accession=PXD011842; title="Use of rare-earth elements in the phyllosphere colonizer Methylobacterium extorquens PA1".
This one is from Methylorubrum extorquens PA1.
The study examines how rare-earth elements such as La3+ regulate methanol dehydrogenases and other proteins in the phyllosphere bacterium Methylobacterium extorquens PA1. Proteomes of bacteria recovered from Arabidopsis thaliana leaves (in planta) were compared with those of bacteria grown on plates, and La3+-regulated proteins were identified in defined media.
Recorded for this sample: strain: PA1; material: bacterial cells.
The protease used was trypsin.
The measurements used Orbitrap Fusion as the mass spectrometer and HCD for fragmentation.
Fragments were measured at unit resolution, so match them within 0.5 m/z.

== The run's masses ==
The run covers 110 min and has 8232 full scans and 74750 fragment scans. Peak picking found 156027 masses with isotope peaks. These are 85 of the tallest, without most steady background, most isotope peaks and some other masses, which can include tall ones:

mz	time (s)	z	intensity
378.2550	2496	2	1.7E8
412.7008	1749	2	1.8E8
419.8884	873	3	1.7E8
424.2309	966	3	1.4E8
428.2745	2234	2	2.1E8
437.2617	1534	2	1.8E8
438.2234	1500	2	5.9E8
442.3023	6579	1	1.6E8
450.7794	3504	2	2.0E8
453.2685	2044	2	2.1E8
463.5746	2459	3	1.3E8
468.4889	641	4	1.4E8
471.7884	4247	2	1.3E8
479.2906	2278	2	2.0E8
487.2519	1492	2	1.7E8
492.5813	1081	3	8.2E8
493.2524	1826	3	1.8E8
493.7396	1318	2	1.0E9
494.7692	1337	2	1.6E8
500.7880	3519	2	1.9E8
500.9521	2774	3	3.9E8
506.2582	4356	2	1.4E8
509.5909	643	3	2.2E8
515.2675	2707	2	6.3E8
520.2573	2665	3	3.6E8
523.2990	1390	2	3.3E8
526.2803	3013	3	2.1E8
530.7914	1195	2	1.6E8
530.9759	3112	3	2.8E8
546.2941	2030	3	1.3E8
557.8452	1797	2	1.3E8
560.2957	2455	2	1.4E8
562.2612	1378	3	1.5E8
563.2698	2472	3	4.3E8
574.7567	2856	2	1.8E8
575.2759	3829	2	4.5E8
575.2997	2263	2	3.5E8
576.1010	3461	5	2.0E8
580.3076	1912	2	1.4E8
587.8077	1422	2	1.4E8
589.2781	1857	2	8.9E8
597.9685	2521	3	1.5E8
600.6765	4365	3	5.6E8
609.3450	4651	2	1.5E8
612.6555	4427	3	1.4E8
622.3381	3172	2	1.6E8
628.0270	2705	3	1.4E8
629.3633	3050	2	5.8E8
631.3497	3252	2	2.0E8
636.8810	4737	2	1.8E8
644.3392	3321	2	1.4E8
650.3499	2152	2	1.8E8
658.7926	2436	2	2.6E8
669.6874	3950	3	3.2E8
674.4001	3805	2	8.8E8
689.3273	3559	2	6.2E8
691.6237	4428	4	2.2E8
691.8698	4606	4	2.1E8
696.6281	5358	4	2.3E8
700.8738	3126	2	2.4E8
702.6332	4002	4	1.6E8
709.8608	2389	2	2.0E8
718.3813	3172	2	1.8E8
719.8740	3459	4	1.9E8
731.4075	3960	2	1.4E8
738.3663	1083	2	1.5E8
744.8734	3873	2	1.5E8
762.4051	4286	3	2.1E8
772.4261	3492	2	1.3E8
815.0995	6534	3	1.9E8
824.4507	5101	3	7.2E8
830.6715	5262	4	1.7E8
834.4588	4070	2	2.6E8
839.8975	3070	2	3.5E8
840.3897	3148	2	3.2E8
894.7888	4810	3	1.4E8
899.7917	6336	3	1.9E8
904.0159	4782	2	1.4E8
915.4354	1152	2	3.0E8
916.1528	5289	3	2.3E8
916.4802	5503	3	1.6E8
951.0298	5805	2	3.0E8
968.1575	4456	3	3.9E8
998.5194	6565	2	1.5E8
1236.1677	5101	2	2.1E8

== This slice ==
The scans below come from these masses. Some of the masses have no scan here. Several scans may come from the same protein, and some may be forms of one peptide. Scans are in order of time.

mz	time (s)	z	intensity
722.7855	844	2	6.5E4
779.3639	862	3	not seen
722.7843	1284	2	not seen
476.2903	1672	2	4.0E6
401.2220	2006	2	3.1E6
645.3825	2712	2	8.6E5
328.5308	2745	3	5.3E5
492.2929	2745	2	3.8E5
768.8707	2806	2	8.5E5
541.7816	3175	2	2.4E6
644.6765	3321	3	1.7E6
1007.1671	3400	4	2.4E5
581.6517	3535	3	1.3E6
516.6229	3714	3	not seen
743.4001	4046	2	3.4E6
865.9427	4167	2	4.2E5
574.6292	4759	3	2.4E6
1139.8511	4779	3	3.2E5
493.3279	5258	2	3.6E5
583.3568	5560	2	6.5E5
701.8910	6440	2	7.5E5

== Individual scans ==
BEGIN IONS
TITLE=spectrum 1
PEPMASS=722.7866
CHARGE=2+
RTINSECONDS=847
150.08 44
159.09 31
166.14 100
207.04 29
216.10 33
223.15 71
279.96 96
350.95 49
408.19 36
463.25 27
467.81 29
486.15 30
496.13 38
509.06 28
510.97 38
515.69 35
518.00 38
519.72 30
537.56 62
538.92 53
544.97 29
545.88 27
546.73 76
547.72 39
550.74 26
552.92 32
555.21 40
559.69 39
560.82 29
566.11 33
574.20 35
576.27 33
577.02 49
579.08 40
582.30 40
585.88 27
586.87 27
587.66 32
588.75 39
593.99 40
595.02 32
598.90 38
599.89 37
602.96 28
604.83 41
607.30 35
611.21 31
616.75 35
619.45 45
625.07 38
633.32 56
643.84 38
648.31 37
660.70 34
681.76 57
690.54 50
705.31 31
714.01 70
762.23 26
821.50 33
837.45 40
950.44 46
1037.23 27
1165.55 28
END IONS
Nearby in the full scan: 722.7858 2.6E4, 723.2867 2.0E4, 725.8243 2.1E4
Peak labels:
- 166.14: y1
- 279.96: y3
- 223.15: y2
- 714.01: precursor-H2O++
- 633.32: b6
- 690.54: b7
- 350.95: y4
- 950.44: b9
- 408.19: y5
- 821.50: b8
- 602.96: b13-H2O++
- 1165.55: b12
- 1037.23: b10
Possible sequences:
* RMNSGSGMESGAGGM[Oxidation] (prob. 99%)
Source protein: Pentapeptide MXKDX repeat protein (BK022_24300, A0A1S1P0P4, Methylorubrum extorquens)

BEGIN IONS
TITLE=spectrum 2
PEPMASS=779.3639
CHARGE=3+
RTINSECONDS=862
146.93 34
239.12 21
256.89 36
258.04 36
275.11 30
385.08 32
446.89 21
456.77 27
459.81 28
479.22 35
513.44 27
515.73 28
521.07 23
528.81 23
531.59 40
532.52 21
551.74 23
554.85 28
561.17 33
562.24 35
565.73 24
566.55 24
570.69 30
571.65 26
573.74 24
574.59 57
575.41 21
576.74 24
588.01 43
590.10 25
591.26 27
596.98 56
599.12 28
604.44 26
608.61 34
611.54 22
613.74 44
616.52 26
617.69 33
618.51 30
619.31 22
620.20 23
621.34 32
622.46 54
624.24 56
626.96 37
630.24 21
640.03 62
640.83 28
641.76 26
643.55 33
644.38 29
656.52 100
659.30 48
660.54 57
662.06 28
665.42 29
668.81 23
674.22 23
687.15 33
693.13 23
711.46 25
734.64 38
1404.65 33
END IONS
Peak labels: no ion series assigned
Possible sequences: not identified

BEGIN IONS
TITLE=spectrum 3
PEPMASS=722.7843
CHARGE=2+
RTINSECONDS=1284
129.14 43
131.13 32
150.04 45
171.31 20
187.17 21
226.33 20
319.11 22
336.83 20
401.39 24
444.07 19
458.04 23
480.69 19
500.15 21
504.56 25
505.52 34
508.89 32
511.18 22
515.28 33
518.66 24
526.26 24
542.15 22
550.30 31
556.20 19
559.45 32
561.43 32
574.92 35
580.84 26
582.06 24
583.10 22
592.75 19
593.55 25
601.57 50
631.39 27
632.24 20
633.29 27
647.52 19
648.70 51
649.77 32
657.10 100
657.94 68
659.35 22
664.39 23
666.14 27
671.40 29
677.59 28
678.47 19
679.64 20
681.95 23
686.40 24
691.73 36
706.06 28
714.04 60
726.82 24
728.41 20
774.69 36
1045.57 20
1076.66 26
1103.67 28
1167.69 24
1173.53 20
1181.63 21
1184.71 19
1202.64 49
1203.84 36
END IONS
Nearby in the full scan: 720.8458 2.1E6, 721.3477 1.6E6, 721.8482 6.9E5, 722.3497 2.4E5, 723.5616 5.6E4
Peak labels:
- 714.04: precursor-H2O++
- 150.04: y1
- 129.14: a1
- 505.52: b4
- 631.39: b6-H2O
- 401.39: b3-NH3
- 1181.63: b12
Possible sequences:
* RM[Oxidation]NSGSGMESGAGGM (prob. 65%)
* RMNSGSGM[Oxidation]ESGAGGM (prob. 25%)
The site of the modification is ambiguous.
Source protein: Pentapeptide MXKDX repeat protein (BK022_24300, A0A1S1P0P4, Methylorubrum extorquens)

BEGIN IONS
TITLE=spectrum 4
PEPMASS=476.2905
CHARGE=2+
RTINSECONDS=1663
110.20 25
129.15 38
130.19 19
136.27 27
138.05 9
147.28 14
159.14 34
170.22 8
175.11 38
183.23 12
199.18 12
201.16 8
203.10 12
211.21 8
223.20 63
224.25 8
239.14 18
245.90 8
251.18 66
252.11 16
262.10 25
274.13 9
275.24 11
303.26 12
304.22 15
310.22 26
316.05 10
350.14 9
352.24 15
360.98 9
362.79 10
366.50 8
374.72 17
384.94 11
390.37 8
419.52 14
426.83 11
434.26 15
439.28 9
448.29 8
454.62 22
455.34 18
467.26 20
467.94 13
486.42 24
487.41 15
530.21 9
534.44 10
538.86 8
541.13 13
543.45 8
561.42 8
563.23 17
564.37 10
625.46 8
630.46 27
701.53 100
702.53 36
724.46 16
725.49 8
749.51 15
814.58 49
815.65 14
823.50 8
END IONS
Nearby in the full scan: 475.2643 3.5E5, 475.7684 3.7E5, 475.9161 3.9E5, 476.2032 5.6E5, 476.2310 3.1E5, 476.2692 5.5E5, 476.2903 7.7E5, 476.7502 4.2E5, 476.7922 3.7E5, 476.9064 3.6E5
Peak labels:
- 701.53: y7
- 251.18: b2
- 223.20: a2
- 814.58: y8
- 175.11: y1
- 702.53: y7 iso1
- 630.46: y6
- 467.26: precursor-H2O++
- 455.34: y4-NH3
- 304.22: b3-H2O
- 815.65: y8 iso1
- 543.45: y5
Possible sequences:
* HLASALLAR (prob. 99%)
Source protein: Nucleoside-diphosphate-sugar epimerase (BK022_22395, A0A1S1P1E0, Methylorubrum extorquens)

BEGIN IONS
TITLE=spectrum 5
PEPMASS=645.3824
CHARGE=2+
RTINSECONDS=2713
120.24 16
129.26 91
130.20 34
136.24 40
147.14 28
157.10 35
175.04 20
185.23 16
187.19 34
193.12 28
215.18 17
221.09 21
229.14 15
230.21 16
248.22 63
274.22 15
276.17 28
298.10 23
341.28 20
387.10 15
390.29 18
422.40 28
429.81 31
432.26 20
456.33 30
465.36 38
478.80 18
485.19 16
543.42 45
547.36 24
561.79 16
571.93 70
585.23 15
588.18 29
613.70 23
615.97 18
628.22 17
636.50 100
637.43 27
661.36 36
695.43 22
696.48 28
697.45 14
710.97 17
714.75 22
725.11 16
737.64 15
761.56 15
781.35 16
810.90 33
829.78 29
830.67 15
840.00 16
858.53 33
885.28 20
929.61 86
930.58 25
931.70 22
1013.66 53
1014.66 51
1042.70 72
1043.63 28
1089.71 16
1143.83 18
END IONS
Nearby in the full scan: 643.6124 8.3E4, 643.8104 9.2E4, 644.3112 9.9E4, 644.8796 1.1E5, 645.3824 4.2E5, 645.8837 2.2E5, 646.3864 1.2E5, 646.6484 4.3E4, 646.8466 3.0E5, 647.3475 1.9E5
Peak labels:
- 636.50: precursor-H2O++
- 129.26: a1
- 929.61: b9
- 1042.70: b10
- 248.22: y2
- 136.24: imm(Y)
- 465.36: b9++
- 858.53: b8
- 429.81: b8++
- 147.14: y1
- 1043.63: b10 iso1
- 930.58: b9 iso1
- 695.43: b7
- 432.26: y4
- 1143.83: b11
- 781.35: y7
- 230.21: y2-H2O
Possible sequences:
* RPALASVYALTK (prob. 75%)
Source protein: Nucleoside-diphosphate-sugar epimerase (BK022_22395, A0A1S1P1E0, Methylorubrum extorquens), if the peptide is right

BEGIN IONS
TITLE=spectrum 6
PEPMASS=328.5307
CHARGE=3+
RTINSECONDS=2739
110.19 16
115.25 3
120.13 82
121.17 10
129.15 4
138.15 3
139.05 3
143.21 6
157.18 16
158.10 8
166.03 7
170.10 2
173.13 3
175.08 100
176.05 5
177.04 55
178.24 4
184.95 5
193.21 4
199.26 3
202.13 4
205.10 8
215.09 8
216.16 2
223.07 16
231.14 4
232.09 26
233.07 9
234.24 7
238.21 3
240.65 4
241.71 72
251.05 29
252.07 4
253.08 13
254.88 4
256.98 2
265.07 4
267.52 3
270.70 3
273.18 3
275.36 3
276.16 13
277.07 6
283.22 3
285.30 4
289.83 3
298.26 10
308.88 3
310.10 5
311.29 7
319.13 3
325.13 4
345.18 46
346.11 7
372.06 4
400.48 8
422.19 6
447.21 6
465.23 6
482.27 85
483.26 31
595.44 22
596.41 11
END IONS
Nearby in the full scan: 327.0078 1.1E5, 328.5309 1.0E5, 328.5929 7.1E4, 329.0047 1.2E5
Peak labels:
- 175.08: y1
- 482.27: y4
- 120.13: imm(F)
- 241.71: y4++
- 345.18: y3
- 483.26: y4 iso1
- 232.09: y2
- 595.44: y5
- 596.41: y5 iso1
- 298.26: y5++
- 215.09: y2-NH3
Possible sequences:
* IAGFIHIGR (prob. 99%)
Source protein: Putative NAD(P)H nitroreductase (TK0001_3556, A0A2N9AS25, Methylorubrum extorquens)

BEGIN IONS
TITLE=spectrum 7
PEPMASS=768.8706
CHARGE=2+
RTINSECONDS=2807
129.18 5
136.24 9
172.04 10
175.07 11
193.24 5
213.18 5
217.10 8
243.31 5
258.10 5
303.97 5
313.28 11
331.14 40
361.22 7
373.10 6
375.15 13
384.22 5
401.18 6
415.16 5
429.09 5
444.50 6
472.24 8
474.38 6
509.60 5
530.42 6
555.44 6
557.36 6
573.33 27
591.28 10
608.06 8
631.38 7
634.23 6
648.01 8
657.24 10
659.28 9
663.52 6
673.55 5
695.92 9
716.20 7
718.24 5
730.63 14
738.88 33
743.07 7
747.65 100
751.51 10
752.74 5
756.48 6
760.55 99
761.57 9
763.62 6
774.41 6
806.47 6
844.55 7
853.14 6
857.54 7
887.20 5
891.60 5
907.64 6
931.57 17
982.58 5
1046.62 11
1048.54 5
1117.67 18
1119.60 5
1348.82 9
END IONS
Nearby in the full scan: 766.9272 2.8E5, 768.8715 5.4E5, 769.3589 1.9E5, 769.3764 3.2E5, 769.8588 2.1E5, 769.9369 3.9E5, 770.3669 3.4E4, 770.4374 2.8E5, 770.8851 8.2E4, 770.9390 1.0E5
Peak labels: no ion series assigned
Possible sequences: unidentified

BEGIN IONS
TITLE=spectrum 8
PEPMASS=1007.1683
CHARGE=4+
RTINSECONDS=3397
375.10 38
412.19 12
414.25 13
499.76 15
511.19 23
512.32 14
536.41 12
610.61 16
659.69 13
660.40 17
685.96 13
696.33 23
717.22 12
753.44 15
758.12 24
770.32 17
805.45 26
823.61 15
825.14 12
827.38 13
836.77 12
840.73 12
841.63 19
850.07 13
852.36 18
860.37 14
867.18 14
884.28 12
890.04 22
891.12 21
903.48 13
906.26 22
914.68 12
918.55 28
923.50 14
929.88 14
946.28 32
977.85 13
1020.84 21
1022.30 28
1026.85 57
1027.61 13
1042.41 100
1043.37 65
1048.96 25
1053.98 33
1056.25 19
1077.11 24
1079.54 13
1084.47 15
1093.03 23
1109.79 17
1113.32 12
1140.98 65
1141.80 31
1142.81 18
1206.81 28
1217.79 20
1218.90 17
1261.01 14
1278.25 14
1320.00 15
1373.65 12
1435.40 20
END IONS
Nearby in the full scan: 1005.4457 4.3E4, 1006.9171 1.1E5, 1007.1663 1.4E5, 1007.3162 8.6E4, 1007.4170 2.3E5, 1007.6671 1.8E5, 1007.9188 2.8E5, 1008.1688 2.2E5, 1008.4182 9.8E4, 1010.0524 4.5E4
Peak labels:
- 1140.98: y21++
- 375.10: y3 or b4
- 511.19: b6-H2O
- 696.33: y12++
- 890.04: y16++
- 1056.25: b12
- 770.32: y6-H2O
- 1113.32: b13
- 717.22: b8
- 884.28: b10-H2O
Possible sequences:
* GGMEPGMGGQPGGQMGGQMGGQMQQGAMGDDMGQEQRPMK via the M+1 peak (prob. 85%)
Source protein: Pentapeptide MXKDX repeat protein (BK022_24300, A0A1S1P0P4, Methylorubrum extorquens)

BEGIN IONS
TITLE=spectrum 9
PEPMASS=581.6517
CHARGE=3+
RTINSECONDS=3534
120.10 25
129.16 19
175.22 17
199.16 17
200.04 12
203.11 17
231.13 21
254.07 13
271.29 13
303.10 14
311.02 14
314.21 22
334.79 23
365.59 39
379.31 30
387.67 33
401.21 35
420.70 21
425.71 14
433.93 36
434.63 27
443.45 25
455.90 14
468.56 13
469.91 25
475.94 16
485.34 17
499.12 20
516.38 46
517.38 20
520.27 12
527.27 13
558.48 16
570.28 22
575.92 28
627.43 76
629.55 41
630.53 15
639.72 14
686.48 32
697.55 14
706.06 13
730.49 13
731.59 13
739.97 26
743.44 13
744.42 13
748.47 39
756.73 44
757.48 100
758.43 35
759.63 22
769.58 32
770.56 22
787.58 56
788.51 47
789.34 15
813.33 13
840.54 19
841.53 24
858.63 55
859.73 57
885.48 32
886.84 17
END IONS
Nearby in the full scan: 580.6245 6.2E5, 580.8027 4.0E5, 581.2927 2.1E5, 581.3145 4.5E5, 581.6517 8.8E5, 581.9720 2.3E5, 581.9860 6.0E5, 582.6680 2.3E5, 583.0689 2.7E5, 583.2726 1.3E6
Peak labels:
- 757.48: b7
- 787.58: y7
- 858.63: y8
- 516.38: y4
- 629.55: y5
- 401.21: y3
- 758.43: b7 iso1
- 885.48: b8
- 686.48: b6
- 379.31: b7++
- 575.92: precursor-H2O+++
- 443.45: b8++
- 469.91: b9-H2O++
- 841.53: y8-NH3
- 231.13: b2
- 517.38: y4 iso1
- 203.11: a2
- 175.22: y1
- 630.53: y5 iso1
- 730.49: y6
- 271.29: y2-NH3
Possible sequences:
* TEIRDAAQAGTLDLLR (prob. 99%)
Source protein: Putative NAD(P)H nitroreductase (TK0001_3556, A0A2N9AS25, Methylorubrum extorquens)

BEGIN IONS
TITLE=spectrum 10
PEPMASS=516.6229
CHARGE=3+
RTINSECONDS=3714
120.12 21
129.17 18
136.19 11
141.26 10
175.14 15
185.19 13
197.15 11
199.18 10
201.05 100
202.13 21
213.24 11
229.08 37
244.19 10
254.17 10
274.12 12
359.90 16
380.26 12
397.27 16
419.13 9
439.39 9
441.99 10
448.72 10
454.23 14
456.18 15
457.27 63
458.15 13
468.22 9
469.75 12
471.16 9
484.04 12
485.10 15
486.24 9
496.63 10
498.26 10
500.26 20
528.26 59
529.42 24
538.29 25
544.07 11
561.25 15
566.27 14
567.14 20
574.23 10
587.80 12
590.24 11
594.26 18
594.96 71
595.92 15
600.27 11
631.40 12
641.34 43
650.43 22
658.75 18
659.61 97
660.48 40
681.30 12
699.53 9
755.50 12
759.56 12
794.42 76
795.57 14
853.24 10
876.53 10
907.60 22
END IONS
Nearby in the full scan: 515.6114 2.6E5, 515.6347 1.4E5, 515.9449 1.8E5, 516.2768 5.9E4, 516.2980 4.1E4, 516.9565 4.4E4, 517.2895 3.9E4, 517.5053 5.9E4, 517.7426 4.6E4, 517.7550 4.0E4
Peak labels:
- 794.42: b7
- 594.96: b11++
- 457.27: y4
- 528.26: y5
- 641.34: y6
- 229.08: y4++
- 529.42: y5 iso1
- 594.26: b5
- 175.14: y1
- 566.27: a5
- 454.23: b8++
- 795.57: b7 iso1
- 458.15: y4 iso1
Possible sequences:
* HITEIAELIAPQGR (prob. 70%)
* HLTEIAELIAPQGR (prob. 30%)
The I/L forms fit the peaks equally well.
Source protein: Zinc-type alcohol dehydrogenase-like protein (KEC54_09640, A0AAX3WMY8, Methylorubrum extorquens)

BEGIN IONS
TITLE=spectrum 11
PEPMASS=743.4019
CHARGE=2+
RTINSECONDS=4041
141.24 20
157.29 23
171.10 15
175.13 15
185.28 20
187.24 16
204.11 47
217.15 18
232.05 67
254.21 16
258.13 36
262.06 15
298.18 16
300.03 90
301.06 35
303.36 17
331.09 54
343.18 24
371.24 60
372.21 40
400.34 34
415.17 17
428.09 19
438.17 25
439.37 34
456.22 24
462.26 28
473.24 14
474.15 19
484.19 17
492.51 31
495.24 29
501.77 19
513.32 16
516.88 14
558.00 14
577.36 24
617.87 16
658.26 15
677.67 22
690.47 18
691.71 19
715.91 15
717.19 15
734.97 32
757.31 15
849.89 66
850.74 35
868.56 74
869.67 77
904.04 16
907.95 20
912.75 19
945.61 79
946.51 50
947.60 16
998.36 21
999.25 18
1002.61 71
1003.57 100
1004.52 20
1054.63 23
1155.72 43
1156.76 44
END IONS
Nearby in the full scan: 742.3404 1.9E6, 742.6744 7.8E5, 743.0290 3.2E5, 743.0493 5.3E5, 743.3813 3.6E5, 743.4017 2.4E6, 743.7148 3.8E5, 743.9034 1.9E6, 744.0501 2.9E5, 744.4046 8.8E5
Peak labels:
- 945.61: y9
- 1002.61: y10
- 371.24: b4
- 946.51: y9 iso1
- 462.26: y4
- 577.36: y5
- 456.22: a5
- 343.18: a4
- 157.29: a2 or y1-H2O
- 185.28: b2
- 501.77: y10++
- 690.47: y6
- 484.19: b5
- 513.32: a6
- 175.13: y1
- 262.06: y2
- 473.24: y9++
Possible sequences:
* LADALGPGTLDSLSR (prob. 99%)
Source protein: DUF937 domain-containing protein (TK0001_1414, A0A2N9AKY9, Methylorubrum extorquens)

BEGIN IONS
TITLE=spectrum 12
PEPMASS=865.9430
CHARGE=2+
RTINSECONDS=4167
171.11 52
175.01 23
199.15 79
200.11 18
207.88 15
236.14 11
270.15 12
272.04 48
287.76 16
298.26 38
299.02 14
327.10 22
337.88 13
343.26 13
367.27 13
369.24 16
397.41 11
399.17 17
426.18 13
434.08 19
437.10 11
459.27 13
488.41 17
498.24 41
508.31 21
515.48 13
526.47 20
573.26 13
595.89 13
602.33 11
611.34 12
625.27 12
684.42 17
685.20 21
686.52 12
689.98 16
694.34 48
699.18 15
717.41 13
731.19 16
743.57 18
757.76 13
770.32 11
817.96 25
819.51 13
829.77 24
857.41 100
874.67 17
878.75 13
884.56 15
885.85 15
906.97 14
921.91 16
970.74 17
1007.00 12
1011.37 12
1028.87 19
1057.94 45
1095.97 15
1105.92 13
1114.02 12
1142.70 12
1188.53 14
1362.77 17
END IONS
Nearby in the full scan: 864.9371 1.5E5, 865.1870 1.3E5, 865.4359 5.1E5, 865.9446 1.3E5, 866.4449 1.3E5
Peak labels:
- 199.15: b2
- 171.11: a2
- 694.34: y6
- 1057.94: y9
- 298.26: b3
- 175.01: y1
- 508.31: y4
- 1362.77: y12
- 970.74: y8
- 874.67: b9
- 369.24: b4
- 1188.53: y10
- 717.41: y13++
- 515.48: a6
- 270.15: a3
Possible sequences:
* VVVASSMSIYGEGLYR (prob. 99%)
Source protein: Nucleoside-diphosphate-sugar epimerase (BK022_22395, A0A1S1P1E0, Methylorubrum extorquens)

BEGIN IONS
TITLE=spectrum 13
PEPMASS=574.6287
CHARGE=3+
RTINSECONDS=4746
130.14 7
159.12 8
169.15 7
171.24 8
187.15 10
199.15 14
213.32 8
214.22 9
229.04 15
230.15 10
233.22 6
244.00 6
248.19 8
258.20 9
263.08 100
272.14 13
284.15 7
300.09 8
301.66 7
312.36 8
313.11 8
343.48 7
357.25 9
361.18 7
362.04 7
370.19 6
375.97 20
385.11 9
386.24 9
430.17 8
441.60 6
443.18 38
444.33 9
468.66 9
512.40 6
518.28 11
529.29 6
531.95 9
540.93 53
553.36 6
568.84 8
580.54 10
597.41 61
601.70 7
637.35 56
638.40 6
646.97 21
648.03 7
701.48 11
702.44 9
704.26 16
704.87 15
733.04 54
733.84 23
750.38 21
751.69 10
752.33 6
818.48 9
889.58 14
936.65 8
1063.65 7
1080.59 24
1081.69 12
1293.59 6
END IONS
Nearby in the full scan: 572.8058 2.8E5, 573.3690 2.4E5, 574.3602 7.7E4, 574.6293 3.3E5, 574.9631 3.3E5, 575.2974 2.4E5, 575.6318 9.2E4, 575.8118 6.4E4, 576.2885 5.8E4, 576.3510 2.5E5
Peak labels:
- 597.41: y11++
- 637.35: y6
- 733.04: y14++
- 540.93: y10++
- 443.18: y4
- 1080.59: y10
- 750.38: y7
- 646.97: y12++
- 375.97: y7++
- 704.26: y13++
- 272.14: y2-NH3
- 1081.69: y10 iso1
- 580.54: y5
- 386.24: y3
- 258.20: b3
- 531.95: y10-H2O++
- 444.33: y4 iso1
- 468.66: y8++
- 430.17: b5
- 568.84: precursor-H2O+++
- 313.11: y8+++
- 159.12: imm(W)
- 936.65: y8
- 361.18: y10+++
- 512.40: y9++
- 638.40: y6 iso1
- 529.29: b6
Possible sequences:
* SGLGDVIGSWIGHGPNR (prob. 99%)
Source protein: DUF937 domain-containing protein (TK0001_1414, A0A2N9AKY9, Methylorubrum extorquens)

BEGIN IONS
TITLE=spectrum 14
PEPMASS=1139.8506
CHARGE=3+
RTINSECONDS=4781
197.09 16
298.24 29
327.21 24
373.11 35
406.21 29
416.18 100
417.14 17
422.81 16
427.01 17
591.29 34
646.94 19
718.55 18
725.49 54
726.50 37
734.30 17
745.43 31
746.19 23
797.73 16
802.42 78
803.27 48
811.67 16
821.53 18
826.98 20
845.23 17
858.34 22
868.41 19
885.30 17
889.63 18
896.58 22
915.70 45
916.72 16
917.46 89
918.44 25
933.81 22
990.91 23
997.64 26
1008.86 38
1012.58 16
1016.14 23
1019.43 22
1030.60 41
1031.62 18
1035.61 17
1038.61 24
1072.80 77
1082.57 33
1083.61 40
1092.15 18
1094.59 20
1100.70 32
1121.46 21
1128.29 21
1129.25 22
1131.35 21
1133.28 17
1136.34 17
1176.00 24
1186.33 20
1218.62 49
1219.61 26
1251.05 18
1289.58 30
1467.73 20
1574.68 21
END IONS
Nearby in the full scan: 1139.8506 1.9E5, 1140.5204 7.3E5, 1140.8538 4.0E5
Peak labels:
- 917.46: y11
- 802.42: y10
- 1218.62: y14
- 803.27: y10 iso1
- 1030.60: y12
- 1008.86: b21++
- 591.29: y7
- 1100.70: b23++
- 745.43: y9
- 1289.58: y15
- 406.21: y4
- 997.64: b10
- 1219.61: y14 iso1
- 918.44: y11 iso1
- 1176.00: y26++
- 1129.25: b24++
- 1574.68: y18
- 1467.73: b15
- 868.41: b9
- 1031.62: y12 iso1
- 1251.05: b26++
- 1012.58: y12-H2O
Possible sequences:
* RSGPPSQASEAGNDLGGDFGDLAGMLDGPGGGASGSR (prob. 90%)
Source protein: DUF937 domain-containing protein (TK0001_1414, A0A2N9AKY9, Methylorubrum extorquens)

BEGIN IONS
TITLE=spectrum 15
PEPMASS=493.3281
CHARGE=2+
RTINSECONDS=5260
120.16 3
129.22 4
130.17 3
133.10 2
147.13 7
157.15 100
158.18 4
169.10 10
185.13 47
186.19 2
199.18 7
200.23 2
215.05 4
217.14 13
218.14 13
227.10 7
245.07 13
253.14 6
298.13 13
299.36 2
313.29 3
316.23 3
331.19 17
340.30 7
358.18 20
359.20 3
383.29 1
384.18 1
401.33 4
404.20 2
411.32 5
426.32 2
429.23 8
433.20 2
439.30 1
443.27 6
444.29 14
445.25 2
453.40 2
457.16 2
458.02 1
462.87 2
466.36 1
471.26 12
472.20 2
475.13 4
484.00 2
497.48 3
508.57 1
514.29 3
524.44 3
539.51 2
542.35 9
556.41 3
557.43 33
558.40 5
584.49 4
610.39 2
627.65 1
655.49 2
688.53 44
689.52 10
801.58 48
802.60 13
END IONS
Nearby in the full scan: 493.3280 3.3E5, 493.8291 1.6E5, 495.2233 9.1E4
Peak labels:
- 157.15: a2
- 801.58: y7
- 185.13: b2
- 688.53: y6
- 557.43: y5
- 331.19: y3
- 444.29: y4
- 802.60: y7 iso1
- 298.13: b3
- 218.14: y2
- 689.52: y6 iso1
- 542.35: b5
- 429.23: b4
- 147.13: y1
- 558.40: y5 iso1
- 411.32: b4-H2O
- 313.29: y3-H2O
- 524.44: b5-H2O
- 655.49: b6
- 445.25: y4 iso1
Possible sequences:
* ALLMLLLAK (prob. 99%)
Source protein: DUF937 domain-containing protein (TK0001_1414, A0A2N9AKY9, Methylorubrum extorquens)

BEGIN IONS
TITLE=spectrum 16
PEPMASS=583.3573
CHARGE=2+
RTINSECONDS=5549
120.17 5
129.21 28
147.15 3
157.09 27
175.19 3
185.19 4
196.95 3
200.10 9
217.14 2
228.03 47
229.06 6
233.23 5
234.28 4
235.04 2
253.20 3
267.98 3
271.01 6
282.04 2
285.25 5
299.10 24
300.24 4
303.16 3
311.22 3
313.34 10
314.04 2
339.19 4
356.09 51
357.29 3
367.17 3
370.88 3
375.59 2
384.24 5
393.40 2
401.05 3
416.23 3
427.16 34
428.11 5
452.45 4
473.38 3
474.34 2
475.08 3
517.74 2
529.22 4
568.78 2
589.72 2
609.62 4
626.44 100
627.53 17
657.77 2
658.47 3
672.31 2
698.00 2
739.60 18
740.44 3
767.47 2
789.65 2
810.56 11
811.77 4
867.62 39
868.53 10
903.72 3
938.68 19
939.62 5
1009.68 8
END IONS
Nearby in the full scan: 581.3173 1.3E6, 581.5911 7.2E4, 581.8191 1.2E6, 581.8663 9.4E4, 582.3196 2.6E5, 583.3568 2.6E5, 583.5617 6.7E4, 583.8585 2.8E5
Peak labels:
- 626.44: y5
- 356.09: b4
- 228.03: b2
- 867.62: y8
- 427.16: b5
- 129.21: a1
- 157.09: b1
- 299.10: b3
- 938.68: y9
- 739.60: y6
- 627.53: y5 iso1
- 810.56: y7
- 868.53: y8 iso1
- 200.10: a2
- 1009.68: y10
- 285.25: y2-H2O
- 939.62: y9 iso1
- 428.11: b5 iso1
- 740.44: y6 iso1
- 175.19: y1
- 416.23: y3
- 303.16: y2
- 357.29: b4 iso1
Possible sequences:
* [Carbamyl]-IAAGAIPLIQR (prob. 90%)
Source protein: DUF4142 domain-containing protein (TK0001_1768, A0A2N9AMJ2, Methylorubrum extorquens)

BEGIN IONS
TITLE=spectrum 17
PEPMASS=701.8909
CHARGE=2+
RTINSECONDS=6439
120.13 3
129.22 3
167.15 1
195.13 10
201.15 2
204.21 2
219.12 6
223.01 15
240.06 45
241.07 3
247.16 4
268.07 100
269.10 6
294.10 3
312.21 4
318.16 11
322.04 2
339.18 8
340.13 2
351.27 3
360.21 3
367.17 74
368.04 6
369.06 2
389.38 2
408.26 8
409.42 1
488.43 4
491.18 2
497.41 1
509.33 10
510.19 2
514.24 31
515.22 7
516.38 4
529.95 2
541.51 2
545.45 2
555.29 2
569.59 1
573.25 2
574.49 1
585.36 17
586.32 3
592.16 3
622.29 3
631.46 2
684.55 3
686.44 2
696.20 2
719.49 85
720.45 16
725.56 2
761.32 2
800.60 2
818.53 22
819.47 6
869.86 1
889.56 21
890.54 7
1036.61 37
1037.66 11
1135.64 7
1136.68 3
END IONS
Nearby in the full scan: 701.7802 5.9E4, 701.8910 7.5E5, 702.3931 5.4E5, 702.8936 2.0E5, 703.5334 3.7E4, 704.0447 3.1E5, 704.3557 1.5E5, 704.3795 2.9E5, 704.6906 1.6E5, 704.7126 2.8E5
Peak labels: no ion series assigned
Possible sequences: none found

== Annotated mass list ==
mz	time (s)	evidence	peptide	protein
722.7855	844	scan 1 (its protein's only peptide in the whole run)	RMNSGSGMESGAGGM[Oxidation]	Pentapeptide MXKDX repeat protein (A0A1S1P0P4) (rests on one peptide)
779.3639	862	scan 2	unlabelled	-
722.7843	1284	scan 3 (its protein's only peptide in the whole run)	RM[Oxidation]NSGSGMESGAGGM (site uncertain)	Pentapeptide MXKDX repeat protein (A0A1S1P0P4) (rests on one peptide)
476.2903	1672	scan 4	HLASALLAR	Nucleoside-diphosphate-sugar epimerase (A0A1S1P1E0)
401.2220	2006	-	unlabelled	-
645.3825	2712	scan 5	RPALASVYALTK (uncertain)	Nucleoside-diphosphate-sugar epimerase (A0A1S1P1E0), if the peptide is right
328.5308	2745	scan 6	IAGFIHIGR	Putative NAD(P)H nitroreductase (A0A2N9AS25)
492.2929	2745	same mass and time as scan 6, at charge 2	IAGFIHIGR	Putative NAD(P)H nitroreductase (A0A2N9AS25)
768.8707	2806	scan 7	unlabelled	-
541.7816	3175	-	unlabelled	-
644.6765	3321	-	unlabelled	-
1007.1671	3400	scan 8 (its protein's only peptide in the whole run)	GGMEPGMGGQPGGQMGGQMGGQMQQGAMGDDMGQEQRPMK via the M+1 peak	Pentapeptide MXKDX repeat protein (A0A1S1P0P4) (rests on one peptide)
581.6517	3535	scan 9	TEIRDAAQAGTLDLLR	Putative NAD(P)H nitroreductase (A0A2N9AS25)
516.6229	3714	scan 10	HITEIAELIAPQGR (I or L uncertain)	Zinc-type alcohol dehydrogenase-like protein (A0AAX3WMY8)
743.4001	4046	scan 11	LADALGPGTLDSLSR	DUF937 domain-containing protein (A0A2N9AKY9)
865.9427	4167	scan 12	VVVASSMSIYGEGLYR	Nucleoside-diphosphate-sugar epimerase (A0A1S1P1E0)
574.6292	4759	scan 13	SGLGDVIGSWIGHGPNR	DUF937 domain-containing protein (A0A2N9AKY9)
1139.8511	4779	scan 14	RSGPPSQASEAGNDLGGDFGDLAGMLDGPGGGASGSR	DUF937 domain-containing protein (A0A2N9AKY9)
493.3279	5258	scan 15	ALLMLLLAK	DUF937 domain-containing protein (A0A2N9AKY9)
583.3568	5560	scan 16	[Carbamyl]-IAAGAIPLIQR	DUF4142 domain-containing protein (A0A2N9AMJ2)
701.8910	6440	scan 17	unlabelled	-

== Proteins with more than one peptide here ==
- Scans 1, 3 and 8: 2 peptides of Pentapeptide MXKDX repeat protein (BK022_24300, A0A1S1P0P4, Methylorubrum extorquens). These scans cover residues 30-69 and 89-103 of its 103 residues.
- Scans 4 and 12: 2 peptides of Nucleoside-diphosphate-sugar epimerase (BK022_22395, A0A1S1P1E0, Methylorubrum extorquens). These scans cover residues 17-25 and 118-133 of its 370 residues. Scan 5 may belong here too.
- Scans 6 and 9: 2 peptides of Putative NAD(P)H nitroreductase (TK0001_3556, A0A2N9AS25, Methylorubrum extorquens). These scans cover residues 2-17 and 167-175 of its 195 residues.
- Scans 11, 13, 14 and 15: 4 peptides of DUF937 domain-containing protein (TK0001_1414, A0A2N9AKY9, Methylorubrum extorquens). These scans cover residues 31-39, 78-114, 149-165 and 172-186 of its 225 residues.